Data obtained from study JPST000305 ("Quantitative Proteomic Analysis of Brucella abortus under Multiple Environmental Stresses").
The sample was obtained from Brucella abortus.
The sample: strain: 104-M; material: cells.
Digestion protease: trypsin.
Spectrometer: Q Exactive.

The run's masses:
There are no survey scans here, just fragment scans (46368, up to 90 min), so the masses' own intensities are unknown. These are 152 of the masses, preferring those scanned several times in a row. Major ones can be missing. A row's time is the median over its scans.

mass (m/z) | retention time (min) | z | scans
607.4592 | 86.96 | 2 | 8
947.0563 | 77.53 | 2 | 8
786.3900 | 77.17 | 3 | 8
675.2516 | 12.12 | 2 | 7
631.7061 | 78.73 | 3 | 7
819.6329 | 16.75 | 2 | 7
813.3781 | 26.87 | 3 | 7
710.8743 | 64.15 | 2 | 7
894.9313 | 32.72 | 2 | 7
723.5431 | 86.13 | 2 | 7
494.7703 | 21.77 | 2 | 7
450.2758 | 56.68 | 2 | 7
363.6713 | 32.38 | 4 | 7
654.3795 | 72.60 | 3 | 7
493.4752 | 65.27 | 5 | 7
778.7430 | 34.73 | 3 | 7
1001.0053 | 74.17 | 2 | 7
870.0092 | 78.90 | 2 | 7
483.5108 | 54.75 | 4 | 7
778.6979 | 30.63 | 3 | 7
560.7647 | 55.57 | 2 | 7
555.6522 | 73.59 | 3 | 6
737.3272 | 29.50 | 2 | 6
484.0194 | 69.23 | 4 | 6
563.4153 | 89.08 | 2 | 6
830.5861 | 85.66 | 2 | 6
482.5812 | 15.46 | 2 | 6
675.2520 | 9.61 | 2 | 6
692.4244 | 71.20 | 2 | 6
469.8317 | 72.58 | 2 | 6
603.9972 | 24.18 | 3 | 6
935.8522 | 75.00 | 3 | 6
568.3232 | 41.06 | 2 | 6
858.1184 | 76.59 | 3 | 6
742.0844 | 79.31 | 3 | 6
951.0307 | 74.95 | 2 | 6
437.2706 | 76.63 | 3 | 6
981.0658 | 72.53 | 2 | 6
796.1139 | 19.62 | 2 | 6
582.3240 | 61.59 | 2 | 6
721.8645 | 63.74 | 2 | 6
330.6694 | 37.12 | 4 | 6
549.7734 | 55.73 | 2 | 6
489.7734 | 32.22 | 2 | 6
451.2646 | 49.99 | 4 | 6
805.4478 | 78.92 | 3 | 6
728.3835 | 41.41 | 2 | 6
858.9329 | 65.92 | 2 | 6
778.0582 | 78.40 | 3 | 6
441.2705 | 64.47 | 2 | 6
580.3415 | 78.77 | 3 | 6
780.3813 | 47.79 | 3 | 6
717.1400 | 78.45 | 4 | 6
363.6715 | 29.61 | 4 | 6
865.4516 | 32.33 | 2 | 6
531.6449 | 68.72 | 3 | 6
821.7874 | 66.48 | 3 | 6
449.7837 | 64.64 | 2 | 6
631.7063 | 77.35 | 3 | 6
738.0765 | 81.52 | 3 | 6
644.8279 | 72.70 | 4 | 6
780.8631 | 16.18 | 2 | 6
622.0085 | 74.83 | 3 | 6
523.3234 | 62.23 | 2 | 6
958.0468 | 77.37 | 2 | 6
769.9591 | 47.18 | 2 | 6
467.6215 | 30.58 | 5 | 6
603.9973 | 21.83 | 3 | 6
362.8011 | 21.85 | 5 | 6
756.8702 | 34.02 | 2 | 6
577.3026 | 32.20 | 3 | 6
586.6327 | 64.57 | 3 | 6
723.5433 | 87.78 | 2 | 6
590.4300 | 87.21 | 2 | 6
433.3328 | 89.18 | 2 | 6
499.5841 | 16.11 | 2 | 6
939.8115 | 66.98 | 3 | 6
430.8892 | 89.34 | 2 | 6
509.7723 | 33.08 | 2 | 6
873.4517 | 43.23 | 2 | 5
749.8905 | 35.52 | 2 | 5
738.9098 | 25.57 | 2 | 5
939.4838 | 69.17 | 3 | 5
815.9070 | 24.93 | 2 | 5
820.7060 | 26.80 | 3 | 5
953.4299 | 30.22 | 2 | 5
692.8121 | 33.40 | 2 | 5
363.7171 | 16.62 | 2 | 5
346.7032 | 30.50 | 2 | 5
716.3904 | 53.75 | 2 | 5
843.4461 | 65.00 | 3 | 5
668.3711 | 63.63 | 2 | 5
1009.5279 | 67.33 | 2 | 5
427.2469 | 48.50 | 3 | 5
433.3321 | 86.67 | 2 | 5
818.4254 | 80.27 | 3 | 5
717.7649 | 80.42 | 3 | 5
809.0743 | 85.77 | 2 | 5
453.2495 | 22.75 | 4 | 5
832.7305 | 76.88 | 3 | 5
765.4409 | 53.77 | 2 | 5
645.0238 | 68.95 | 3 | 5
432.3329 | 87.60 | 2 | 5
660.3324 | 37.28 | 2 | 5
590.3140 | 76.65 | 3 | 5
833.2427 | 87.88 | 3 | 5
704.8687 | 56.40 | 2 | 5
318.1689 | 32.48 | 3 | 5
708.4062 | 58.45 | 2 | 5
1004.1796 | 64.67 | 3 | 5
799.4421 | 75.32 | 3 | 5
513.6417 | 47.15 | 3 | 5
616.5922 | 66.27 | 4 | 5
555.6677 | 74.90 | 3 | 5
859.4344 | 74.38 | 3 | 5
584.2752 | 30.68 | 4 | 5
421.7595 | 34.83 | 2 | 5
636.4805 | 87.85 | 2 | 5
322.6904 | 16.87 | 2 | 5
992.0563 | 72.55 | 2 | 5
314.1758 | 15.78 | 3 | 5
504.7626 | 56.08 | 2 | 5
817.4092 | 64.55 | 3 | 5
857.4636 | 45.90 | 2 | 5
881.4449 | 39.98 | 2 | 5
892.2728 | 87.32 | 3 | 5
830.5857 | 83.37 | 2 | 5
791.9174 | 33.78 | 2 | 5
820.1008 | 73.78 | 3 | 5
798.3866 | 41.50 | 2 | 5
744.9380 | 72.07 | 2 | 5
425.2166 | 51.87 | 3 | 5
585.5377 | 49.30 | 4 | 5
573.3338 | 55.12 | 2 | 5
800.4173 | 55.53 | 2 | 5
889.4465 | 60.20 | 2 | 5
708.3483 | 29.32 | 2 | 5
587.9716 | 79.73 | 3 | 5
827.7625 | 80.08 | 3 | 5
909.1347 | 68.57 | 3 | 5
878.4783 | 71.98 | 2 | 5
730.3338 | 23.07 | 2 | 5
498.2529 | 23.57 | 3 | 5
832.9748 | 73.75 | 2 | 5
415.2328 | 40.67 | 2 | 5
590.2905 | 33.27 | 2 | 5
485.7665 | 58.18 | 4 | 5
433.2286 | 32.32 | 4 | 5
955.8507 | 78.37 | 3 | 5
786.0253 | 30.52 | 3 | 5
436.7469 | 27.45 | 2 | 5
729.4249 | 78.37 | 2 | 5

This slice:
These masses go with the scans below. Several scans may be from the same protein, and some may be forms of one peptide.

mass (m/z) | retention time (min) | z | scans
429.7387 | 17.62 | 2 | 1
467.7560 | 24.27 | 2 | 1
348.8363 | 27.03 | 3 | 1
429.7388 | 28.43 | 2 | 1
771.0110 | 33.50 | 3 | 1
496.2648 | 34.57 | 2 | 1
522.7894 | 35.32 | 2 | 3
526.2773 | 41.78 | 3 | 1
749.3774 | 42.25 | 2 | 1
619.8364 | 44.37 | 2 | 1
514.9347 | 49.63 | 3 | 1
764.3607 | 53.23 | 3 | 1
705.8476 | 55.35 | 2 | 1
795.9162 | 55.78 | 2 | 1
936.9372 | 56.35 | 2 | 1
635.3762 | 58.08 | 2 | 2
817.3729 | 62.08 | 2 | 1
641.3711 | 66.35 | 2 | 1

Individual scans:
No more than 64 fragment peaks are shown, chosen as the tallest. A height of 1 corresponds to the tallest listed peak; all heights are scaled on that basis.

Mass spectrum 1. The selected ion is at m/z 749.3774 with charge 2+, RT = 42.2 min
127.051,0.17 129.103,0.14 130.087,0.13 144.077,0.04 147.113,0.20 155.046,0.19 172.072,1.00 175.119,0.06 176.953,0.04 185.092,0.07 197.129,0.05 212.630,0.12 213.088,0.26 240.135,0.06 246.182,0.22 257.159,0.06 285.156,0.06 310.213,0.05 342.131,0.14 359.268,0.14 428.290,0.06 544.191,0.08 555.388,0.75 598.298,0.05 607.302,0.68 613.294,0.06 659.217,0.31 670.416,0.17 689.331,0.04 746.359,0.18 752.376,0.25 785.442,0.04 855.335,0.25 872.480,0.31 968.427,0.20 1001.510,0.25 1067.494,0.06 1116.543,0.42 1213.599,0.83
Candidate peptides:
* GNLPDESDDPVIVK (high)
Peak annotations: 147.113 y1, 246.182 y2, 359.268 y3, 555.388 y5, 670.416 y6, 785.442 y7, 872.480 y8, 1001.510 y9, 1116.543 y10, 1213.599 y11, 607.302 y11++, 172.072 b2, 285.156 b3, 129.103 y1-H2O, 130.087 y1-NH3, 598.298 y11-H2O++, 155.046 b2-NH3, 144.077 a2, 257.159 a3, 185.092 internal PD-CO, 197.129 internal PV, 213.088 internal PD, 310.213 internal PVI, 342.131 internal PDE, 544.191 internal PDESD, 659.217 internal PDESDD

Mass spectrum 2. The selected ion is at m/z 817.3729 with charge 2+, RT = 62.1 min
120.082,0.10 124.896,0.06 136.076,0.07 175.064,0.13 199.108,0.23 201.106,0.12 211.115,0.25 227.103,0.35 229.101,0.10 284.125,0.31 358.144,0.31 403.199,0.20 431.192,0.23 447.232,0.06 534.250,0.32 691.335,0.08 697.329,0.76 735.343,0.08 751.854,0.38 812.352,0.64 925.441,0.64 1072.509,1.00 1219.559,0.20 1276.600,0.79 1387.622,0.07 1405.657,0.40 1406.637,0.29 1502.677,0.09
Candidate peptides:
* MPEGFFLDYSGQSR (high)
Peak annotations: 447.232 y4, 697.329 y6, 812.352 y7, 925.441 y8, 1072.509 y9, 1276.600 y11, 1405.657 y12, 1502.677 y13, 751.854 y13++, 229.101 b2, 358.144 b3, 1387.622 y12-H2O, 201.106 a2, 199.108 internal PE-CO, 227.103 internal PE, 284.125 internal PEG, 431.192 internal PEGF, 120.082 Imm-F, 136.076 Imm-Y

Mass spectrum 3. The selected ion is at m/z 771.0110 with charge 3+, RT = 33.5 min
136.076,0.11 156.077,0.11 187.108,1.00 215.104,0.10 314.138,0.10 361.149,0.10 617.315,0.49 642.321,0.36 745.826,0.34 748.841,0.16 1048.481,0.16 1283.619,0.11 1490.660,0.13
Candidate peptides:
* DVEGGYVTPSEEGSESAPVQHH (low)
Peak annotations: 156.077 y1, 617.315 y5, 1048.481 y10, 1490.660 y14, 745.826 y14++, 215.104 b2, 187.108 a2, 136.076 Imm-Y

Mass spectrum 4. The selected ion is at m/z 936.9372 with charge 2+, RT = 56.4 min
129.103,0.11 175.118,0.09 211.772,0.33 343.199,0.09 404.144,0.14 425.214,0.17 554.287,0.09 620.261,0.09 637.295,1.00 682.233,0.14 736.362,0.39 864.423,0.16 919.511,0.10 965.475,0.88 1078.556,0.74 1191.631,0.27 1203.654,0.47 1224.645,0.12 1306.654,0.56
Candidate peptides:
* DSNSYDIITQVPDSYR (high)
Peak annotations: 175.118 y1, 425.214 y3, 637.295 y5, 736.362 y6, 864.423 y7, 965.475 y8, 1078.556 y9, 1191.631 y10, 1306.654 y11, 404.144 b4, 682.233 b6, 620.261 y5-NH3, 343.199 internal ITQ

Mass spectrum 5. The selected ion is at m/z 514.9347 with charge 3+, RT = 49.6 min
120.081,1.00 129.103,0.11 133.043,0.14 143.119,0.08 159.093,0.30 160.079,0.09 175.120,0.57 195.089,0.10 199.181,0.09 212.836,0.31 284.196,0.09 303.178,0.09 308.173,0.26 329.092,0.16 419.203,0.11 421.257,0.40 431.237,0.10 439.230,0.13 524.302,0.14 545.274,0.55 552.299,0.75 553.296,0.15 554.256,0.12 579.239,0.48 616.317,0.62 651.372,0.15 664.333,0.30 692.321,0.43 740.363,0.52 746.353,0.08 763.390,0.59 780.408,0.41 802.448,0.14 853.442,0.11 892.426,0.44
Candidate peptides:
* HGILMVEFANQQR (high)
Peak annotations: 175.120 y1, 303.178 y2, 431.237 y3, 545.274 y4, 616.317 y5, 763.390 y6, 892.426 y7, 195.089 b2, 308.173 b3, 421.257 b4, 552.299 b5, 651.372 b6, 780.408 b7, 746.353 y6-NH3, 524.302 a5, 284.196 internal GIL, 120.081 Imm-F

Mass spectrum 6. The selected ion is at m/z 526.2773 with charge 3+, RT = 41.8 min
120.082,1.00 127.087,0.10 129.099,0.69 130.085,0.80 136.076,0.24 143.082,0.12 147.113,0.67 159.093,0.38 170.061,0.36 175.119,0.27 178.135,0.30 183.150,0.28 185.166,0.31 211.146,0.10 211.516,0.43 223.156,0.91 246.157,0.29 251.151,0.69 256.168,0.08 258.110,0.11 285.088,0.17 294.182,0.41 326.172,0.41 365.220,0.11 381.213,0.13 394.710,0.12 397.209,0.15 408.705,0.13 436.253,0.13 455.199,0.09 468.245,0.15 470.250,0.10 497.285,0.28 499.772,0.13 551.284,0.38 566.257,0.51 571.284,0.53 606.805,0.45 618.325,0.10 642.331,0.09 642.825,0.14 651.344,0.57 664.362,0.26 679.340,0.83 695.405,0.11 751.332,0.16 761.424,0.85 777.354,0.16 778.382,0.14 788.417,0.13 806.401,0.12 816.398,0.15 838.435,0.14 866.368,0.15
Candidate peptides:
* HIEEGLHPIDAAFK (high)
Peak annotations: 147.113 y1, 294.182 y2, 365.220 y3, 436.253 y4, 551.284 y5, 664.362 y6, 761.424 y7, 381.213 y7++, 251.151 b2, 566.257 b5, 679.340 b6, 816.398 b7, 408.705 b7++, 571.284 b10++, 606.805 b11++, 642.331 b12++, 130.085 y1-NH3, 497.285 y9-H2O++, 223.156 a2, 651.344 a6, 143.082 internal AA, 183.150 internal PI-CO, 211.146 internal PI, 258.110 internal DAA, 326.172 internal PID, 397.209 internal PIDA, 468.245 internal PIDAA, 120.082 Imm-F

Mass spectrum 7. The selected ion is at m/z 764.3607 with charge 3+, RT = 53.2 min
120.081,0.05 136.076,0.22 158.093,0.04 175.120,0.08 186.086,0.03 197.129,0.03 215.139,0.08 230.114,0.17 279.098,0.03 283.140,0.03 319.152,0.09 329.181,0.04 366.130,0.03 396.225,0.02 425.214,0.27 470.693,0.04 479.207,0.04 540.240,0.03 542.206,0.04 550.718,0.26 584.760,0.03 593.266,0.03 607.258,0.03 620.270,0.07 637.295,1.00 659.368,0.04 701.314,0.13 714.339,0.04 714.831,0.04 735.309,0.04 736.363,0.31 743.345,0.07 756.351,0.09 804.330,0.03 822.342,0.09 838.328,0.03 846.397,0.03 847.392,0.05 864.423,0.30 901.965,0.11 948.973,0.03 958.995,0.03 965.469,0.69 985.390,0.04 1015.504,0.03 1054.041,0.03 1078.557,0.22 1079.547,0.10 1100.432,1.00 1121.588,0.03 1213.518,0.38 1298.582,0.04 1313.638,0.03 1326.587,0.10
Against scan 4, this peptide measures about 418.20 Da heavier. The peaks in common include scan 4's y1, y3, y5, y6, y7, y8 and y9. Shifted by that mass: scan 4's b4 to 822.342 (b7 here), b6 to 1100.432 (b9 here).
Candidate peptides:
* FDRDSNSYDIITQVPDSYR (high)
Peak annotations: 175.120 y1, 425.214 y3, 540.240 y4, 637.295 y5, 319.152 y5++, 736.363 y6, 864.423 y7, 965.469 y8, 1078.557 y9, 735.309 b6, 822.342 b7, 985.390 b8, 1100.432 b9, 550.718 b9++, 1213.518 b10, 607.258 b10++, 1326.587 b11, 158.093 y1-NH3, 620.270 y5-NH3, 847.392 y7-NH3, 804.330 b7-H2O, 542.206 b9-NH3++, 197.129 internal VP, 215.139 internal IT, 230.114 internal TQ, 279.098 internal YD, 329.181 internal TQV, 366.130 internal SYD, 120.081 Imm-F, 136.076 Imm-Y

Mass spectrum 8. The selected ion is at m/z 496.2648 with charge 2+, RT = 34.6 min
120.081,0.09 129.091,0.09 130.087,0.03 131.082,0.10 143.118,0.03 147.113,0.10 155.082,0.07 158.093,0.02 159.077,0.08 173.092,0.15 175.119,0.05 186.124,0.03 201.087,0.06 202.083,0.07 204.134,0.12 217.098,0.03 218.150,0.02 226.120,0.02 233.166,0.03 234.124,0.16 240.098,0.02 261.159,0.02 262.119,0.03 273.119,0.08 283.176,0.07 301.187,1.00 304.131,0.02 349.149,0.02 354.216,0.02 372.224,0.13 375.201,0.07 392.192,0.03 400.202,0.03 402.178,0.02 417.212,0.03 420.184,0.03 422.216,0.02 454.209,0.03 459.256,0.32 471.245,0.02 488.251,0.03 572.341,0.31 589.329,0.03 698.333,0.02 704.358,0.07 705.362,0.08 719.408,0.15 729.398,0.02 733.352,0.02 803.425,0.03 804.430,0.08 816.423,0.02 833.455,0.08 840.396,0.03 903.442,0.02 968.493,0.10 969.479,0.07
Candidate peptides:
* ASNFLSAPGK (high)
Peak annotations: 147.113 y1, 204.134 y2, 301.187 y3, 372.224 y4, 459.256 y5, 572.341 y6, 719.408 y7, 833.455 y8, 159.077 b2, 273.119 b3, 420.184 b4, 130.087 y1-NH3, 186.124 y2-H2O, 283.176 y3-H2O, 354.216 y4-H2O, 816.423 y8-NH3, 402.178 b4-H2O, 131.082 a2, 392.192 a4, 155.082 internal PG, 202.083 internal SN, 226.120 internal APG, 233.166 internal FL-CO, 234.124 internal NF-CO, 261.159 internal FL, 262.119 internal NF, 349.149 internal SNF, 120.081 Imm-F
Further peaks fit a co-eluting peptide: AELDDHVDTIAER [z=3] - 175.119 y1, 201.087 b2, 375.201 y3, 589.329 y5, 704.358 y6, 803.425 y7

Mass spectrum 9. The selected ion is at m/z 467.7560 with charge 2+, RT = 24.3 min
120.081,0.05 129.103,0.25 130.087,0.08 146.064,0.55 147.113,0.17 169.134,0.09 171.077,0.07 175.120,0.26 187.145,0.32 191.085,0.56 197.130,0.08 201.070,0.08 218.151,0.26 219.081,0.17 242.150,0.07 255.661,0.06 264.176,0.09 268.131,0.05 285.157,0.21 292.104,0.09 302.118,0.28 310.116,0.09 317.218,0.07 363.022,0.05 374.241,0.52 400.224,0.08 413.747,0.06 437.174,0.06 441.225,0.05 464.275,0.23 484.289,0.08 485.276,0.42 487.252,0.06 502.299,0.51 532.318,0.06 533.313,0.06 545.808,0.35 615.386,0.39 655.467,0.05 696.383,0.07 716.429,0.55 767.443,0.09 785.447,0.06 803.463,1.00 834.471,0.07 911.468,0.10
Candidate peptides:
* MSTIQGVAK (high)
Peak annotations: 147.113 y1, 218.151 y2, 317.218 y3, 374.241 y4, 502.299 y5, 615.386 y6, 716.429 y7, 803.463 y8, 219.081 b2, 129.103 y1-H2O, 130.087 y1-NH3, 485.276 y5-NH3, 785.447 y8-H2O, 201.070 b2-H2O, 302.118 b3-H2O, 191.085 a2, 242.150 internal IQ, 285.157 internal QGV

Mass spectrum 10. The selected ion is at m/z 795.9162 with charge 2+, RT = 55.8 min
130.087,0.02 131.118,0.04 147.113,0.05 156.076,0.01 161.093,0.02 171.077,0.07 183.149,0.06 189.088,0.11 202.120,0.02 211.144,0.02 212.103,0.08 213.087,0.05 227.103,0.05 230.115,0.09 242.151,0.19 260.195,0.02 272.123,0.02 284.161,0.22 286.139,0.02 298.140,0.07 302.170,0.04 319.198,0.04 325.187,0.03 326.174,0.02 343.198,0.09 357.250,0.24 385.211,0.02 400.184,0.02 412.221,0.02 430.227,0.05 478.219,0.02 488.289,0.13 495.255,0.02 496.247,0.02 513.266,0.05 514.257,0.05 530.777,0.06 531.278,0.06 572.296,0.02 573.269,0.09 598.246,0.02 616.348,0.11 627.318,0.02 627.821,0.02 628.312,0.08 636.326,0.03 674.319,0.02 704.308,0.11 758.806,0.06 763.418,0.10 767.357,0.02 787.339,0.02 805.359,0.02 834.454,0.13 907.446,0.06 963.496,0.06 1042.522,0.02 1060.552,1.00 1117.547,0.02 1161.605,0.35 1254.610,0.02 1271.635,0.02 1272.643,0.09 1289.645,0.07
Candidate peptides:
* STLQTPEAFGAMPIK (high)
Peak annotations: 147.113 y1, 260.195 y2, 357.250 y3, 488.289 y4, 616.348 y6, 763.418 y7, 834.454 y8, 963.496 y9, 1060.552 y10, 530.777 y10++, 1161.605 y11, 1289.645 y12, 189.088 b2, 302.170 b3, 430.227 b4, 531.278 b5, 130.087 y1-NH3, 572.296 y11-H2O++, 1271.635 y12-H2O, 1272.643 y12-NH3, 636.326 y12-H2O++, 171.077 b2-H2O, 284.161 b3-H2O, 412.221 b4-H2O, 513.266 b5-H2O, 514.257 b5-NH3, 161.093 a2, 183.149 internal PI-CO, 202.120 internal QT-CO, 211.144 internal PI, 212.103 internal QT-H2O, 227.103 internal PE, 230.115 internal QT, 242.151 internal LQ, 298.140 internal PEA, 325.187 internal TLQ-H2O, 343.198 internal TLQ, 573.269 internal PEAFGA

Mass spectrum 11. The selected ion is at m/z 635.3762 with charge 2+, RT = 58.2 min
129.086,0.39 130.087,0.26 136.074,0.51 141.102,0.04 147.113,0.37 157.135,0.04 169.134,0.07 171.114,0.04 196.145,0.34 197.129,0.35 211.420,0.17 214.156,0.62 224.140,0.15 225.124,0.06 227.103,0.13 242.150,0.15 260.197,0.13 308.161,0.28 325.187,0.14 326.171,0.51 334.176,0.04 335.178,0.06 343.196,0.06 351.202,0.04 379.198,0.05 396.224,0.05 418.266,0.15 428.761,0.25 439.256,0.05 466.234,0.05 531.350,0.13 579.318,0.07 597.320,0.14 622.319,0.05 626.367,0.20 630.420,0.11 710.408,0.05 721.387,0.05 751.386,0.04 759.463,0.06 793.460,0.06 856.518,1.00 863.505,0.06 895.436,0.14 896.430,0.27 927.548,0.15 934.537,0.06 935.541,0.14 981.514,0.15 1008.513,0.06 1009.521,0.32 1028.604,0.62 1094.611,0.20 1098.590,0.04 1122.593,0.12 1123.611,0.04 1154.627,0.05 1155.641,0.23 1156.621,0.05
Candidate peptides:
* QITAPEVLSAIK (high)
Peak annotations: 147.113 y1, 260.197 y2, 418.266 y4, 531.350 y5, 630.420 y6, 759.463 y7, 856.518 y8, 428.761 y8++, 927.548 y9, 1028.604 y10, 242.150 b2, 343.196 b3, 130.087 y1-NH3, 224.140 b2-H2O, 225.124 b2-NH3, 325.187 b3-H2O, 326.171 b3-NH3, 396.224 b4-H2O, 622.319 b6-H2O, 721.387 b7-H2O, 214.156 a2, 626.367 p-H2O++, 227.103 internal PE, 439.256 internal PEVL

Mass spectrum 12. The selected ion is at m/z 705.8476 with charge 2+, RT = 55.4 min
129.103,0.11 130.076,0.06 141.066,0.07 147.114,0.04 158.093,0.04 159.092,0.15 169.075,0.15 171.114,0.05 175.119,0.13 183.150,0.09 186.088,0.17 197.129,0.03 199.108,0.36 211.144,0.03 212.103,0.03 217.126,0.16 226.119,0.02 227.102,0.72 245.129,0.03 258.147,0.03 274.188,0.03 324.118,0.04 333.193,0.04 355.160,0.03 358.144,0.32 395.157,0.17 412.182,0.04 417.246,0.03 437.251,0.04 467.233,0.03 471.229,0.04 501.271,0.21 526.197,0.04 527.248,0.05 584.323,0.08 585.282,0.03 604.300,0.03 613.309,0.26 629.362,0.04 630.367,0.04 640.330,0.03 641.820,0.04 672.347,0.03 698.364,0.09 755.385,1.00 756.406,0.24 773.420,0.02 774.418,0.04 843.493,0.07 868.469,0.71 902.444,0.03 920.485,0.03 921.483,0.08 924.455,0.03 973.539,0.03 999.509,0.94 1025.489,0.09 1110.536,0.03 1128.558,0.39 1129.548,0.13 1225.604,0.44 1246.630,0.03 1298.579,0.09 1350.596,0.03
Candidate peptides:
* ANPEMLGNFYVR (high)
Peak annotations: 175.119 y1, 274.188 y2, 437.251 y3, 584.323 y4, 698.364 y5, 755.385 y6, 868.469 y7, 999.509 y8, 1128.558 y9, 1225.604 y10, 613.309 y10++, 186.088 b2, 412.182 b4, 1110.536 y9-H2O, 604.300 y10-H2O++, 395.157 b4-NH3, 526.197 b5-NH3, 158.093 a2, 171.114 internal LG, 199.108 internal PE-CO, 212.103 internal NP, 227.102 internal PE, 358.144 internal PEM, 471.229 internal PEML

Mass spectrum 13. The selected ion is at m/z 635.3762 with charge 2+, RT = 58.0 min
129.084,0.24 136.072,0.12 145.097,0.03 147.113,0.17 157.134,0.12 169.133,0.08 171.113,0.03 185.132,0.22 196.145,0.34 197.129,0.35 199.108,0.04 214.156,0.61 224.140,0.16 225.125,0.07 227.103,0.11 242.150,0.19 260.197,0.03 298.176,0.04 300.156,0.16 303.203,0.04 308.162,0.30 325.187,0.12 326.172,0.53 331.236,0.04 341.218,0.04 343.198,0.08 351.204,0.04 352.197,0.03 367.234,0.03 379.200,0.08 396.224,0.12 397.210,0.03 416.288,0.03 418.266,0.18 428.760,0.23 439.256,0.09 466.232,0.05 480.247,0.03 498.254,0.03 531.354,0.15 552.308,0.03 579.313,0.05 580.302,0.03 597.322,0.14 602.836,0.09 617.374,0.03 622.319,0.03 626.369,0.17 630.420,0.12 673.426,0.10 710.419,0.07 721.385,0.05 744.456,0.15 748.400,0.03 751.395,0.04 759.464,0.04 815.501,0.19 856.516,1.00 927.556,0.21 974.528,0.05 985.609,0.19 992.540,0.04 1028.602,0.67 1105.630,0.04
The same precursor as scan 11 and at about the same time. Recurring here: scan 11's y4, y5, y6, y7, y8, y8++, y9 and y10.
Candidate peptides:
* QITAPEVLSAIK (high)
Peak annotations: 147.113 y1, 260.197 y2, 331.236 y3, 418.266 y4, 531.354 y5, 630.420 y6, 759.464 y7, 856.516 y8, 428.760 y8++, 927.556 y9, 1028.602 y10, 242.150 b2, 343.198 b3, 224.140 b2-H2O, 225.125 b2-NH3, 325.187 b3-H2O, 326.172 b3-NH3, 396.224 b4-H2O, 397.210 b4-NH3, 622.319 b6-H2O, 721.385 b7-H2O, 992.540 b10-H2O, 1105.630 b11-H2O, 214.156 a2, 626.369 p-H2O++, 199.108 internal PE-CO, 227.103 internal PE, 439.256 internal PEVL, 597.322 internal PEVLSA

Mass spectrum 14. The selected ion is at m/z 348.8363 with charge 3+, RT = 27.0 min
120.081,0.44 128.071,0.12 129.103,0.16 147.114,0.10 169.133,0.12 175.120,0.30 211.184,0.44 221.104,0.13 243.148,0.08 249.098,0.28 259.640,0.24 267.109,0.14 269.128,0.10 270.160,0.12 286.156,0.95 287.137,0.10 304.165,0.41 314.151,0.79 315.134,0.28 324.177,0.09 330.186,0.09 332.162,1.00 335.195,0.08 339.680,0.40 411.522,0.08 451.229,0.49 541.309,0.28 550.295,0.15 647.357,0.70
Candidate peptides:
* MEHPVFER (high)
Peak annotations: 175.120 y1, 304.165 y2, 451.229 y3, 550.295 y4, 647.357 y5, 324.177 y5++, 286.156 y2-H2O, 287.137 y2-NH3, 249.098 internal EH-H2O, 267.109 internal EH, 120.081 Imm-F

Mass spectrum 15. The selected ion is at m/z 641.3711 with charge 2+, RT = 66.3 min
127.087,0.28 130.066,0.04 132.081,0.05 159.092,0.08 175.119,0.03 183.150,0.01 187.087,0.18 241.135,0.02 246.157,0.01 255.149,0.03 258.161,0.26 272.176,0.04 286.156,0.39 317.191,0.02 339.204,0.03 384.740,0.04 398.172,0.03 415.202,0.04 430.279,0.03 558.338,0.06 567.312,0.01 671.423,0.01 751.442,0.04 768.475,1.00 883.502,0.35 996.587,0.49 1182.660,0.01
Candidate peptides:
* VWLDPIQLAAR (high)
Peak annotations: 175.119 y1, 246.157 y2, 317.191 y3, 430.279 y4, 558.338 y5, 671.423 y6, 768.475 y7, 384.740 y7++, 883.502 y8, 996.587 y9, 1182.660 y10, 286.156 b2, 751.442 y7-NH3, 258.161 a2, 339.204 internal PIQ, 159.092 Imm-W

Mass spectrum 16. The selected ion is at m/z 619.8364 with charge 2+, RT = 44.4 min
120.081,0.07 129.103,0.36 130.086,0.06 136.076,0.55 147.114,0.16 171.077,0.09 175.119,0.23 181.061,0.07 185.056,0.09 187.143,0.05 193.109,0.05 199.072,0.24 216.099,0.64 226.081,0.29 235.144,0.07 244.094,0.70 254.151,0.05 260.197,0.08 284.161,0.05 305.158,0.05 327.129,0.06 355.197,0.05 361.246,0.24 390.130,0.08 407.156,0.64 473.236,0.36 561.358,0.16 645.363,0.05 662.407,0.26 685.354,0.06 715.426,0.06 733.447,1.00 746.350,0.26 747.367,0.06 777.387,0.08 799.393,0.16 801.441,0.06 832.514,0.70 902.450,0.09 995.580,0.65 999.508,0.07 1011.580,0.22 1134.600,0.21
Candidate peptides:
* NEYVATSITLK (high)
Peak annotations: 147.114 y1, 260.197 y2, 361.246 y3, 561.358 y5, 662.407 y6, 733.447 y7, 832.514 y8, 995.580 y9, 244.094 b2, 407.156 b3, 129.103 y1-H2O, 130.086 y1-NH3, 226.081 b2-H2O, 390.130 b3-NH3, 216.099 a2, 136.076 Imm-Y
Further peaks fit a co-eluting peptide: NKAEEINVTIAAMPNDK [z=3] - 473.236 y4, 685.354 b6, 746.350 y7, 799.393 b7, 999.508 b9

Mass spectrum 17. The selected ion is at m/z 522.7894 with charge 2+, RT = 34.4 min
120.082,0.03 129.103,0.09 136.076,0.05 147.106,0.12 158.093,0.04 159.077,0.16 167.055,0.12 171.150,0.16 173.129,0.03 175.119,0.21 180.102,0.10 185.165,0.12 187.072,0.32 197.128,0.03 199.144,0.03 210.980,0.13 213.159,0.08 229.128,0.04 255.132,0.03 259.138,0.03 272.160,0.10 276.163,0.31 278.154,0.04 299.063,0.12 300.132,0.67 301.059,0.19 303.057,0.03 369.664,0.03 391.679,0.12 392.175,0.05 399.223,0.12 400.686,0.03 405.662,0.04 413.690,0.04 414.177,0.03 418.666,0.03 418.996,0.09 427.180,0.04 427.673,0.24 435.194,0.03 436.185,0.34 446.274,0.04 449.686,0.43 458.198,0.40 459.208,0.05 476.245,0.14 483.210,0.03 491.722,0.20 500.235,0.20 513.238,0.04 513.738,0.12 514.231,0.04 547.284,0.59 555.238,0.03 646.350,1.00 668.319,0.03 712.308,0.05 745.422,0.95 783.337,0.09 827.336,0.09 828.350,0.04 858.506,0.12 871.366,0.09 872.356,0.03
Candidate peptides:
* DAIVVAAETR (high)
Peak annotations: 175.119 y1, 276.163 y2, 476.245 y4, 547.284 y5, 646.350 y6, 745.422 y7, 858.506 y8, 187.072 b2, 399.223 b4, 158.093 y1-NH3, 259.138 y2-NH3, 159.077 a2, 272.160 a3, 171.150 internal VV-CO, 185.165 internal IV-CO, 199.144 internal VV, 213.159 internal IV

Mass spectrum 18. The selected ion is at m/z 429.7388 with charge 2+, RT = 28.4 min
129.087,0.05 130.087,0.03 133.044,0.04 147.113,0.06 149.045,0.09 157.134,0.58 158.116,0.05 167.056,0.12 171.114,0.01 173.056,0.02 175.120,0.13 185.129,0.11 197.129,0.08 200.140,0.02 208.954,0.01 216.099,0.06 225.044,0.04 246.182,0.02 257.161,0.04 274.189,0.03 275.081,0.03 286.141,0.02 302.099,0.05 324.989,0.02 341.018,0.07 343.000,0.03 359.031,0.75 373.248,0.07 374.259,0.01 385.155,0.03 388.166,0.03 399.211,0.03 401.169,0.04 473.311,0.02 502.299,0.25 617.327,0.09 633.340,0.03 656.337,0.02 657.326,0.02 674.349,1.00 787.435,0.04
Candidate peptides:
* ALGDEVVR (high)
Peak annotations: 175.120 y1, 274.189 y2, 502.299 y4, 617.327 y5, 674.349 y6, 787.435 y7, 185.129 b2, 257.161 y2-NH3, 656.337 y6-H2O, 657.326 y6-NH3, 157.134 a2, 171.114 internal LG, 173.056 internal GD, 286.141 internal LGD, 302.099 internal GDE, 401.169 internal GDEV

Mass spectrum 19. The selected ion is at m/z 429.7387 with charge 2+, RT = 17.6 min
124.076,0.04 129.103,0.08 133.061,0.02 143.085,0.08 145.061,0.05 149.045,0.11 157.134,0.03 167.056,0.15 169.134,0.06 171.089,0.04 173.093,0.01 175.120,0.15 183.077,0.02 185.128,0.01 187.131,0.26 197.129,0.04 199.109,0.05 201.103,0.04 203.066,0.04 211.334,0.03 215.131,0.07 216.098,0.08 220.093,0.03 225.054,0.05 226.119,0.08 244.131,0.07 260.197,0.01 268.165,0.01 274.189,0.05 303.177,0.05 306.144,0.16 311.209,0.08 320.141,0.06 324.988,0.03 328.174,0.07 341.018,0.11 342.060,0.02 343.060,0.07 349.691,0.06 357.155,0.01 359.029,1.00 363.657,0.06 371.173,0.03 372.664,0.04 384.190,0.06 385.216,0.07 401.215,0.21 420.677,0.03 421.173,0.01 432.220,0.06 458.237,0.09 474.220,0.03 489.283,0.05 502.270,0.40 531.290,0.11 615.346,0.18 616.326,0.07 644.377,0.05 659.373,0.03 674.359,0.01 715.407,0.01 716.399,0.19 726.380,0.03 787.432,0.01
The same precursor as scan 18, but 11 min earlier. The peaks in common include that scan's b2, y1, y2 and y7.
Candidate peptides:
* ALGDEVVR (fairly high)
Peak annotations: 175.120 y1, 274.189 y2, 787.432 y7, 185.128 b2, 385.216 y7-H2O++, 157.134 a2
Further peaks fit a co-eluting peptide: SGALVEQR [z=2] - 145.061 b2, 216.098 b3, 303.177 y2, 432.220 y3, 531.290 y4, 644.377 y5, 715.407 y6

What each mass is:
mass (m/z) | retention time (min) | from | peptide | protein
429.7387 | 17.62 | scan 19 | ALGDEVVR | AcrB/AcrD/AcrF multidrug efflux protein (Q57D49)
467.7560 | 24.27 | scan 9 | MSTIQGVAK | AcrB/AcrD/AcrF multidrug efflux protein (Q57D49)
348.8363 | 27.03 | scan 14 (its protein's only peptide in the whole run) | MEHPVFER | yciB (rests on one peptide)
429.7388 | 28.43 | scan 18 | ALGDEVVR | AcrB/AcrD/AcrF multidrug efflux protein (Q57D49)
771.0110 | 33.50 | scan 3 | DVEGGYVTPSEEGSESAPVQHH (uncertain) | AcrB/AcrD/AcrF multidrug efflux protein (Q57D49), if the peptide is right
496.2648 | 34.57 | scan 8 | ASNFLSAPGK | AcrB/AcrD/AcrF multidrug efflux protein (Q57D49)
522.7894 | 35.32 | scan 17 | DAIVVAAETR | AcrB/AcrD/AcrF multidrug efflux protein (Q57D49)
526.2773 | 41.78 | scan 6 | HIEEGLHPIDAAFK | AcrB/AcrD/AcrF multidrug efflux protein (Q57D49)
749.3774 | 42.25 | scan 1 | GNLPDESDDPVIVK | AcrB/AcrD/AcrF multidrug efflux protein (Q57D49)
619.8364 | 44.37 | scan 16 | NEYVATSITLK | AcrB/AcrD/AcrF multidrug efflux protein (Q57D49)
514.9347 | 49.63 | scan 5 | HGILMVEFANQQR | AcrB/AcrD/AcrF multidrug efflux protein (Q57D49)
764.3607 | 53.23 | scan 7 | FDRDSNSYDIITQVPDSYR | AcrB/AcrD/AcrF multidrug efflux protein (Q57D49)
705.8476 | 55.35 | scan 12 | ANPEMLGNFYVR | AcrB/AcrD/AcrF multidrug efflux protein (Q57D49)
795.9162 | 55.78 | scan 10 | STLQTPEAFGAMPIK | AcrB/AcrD/AcrF multidrug efflux protein (Q57D49)
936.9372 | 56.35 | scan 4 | DSNSYDIITQVPDSYR | AcrB/AcrD/AcrF multidrug efflux protein (Q57D49)
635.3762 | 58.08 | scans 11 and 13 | QITAPEVLSAIK | AcrB/AcrD/AcrF multidrug efflux protein (Q57D49)
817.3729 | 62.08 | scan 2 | MPEGFFLDYSGQSR | AcrB/AcrD/AcrF multidrug efflux protein (Q57D49)
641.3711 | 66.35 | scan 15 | VWLDPIQLAAR | AcrB/AcrD/AcrF multidrug efflux protein (Q57D49)

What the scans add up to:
- Scans 1, 2, 4, 5, 6, 7, 8, 9, 10, 11, 12, 13, 15, 16, 17, 18 and 19: 15 peptides of AcrB/AcrD/AcrF multidrug efflux protein (BruAb1_1094, Q57D49). These scans cover residues 117-130, 165-173, 186-218, 221-254, 412-425, 736-766, 826-839, 916-928 and 937-946 of its 1029 residues. Scan 3 may belong here too.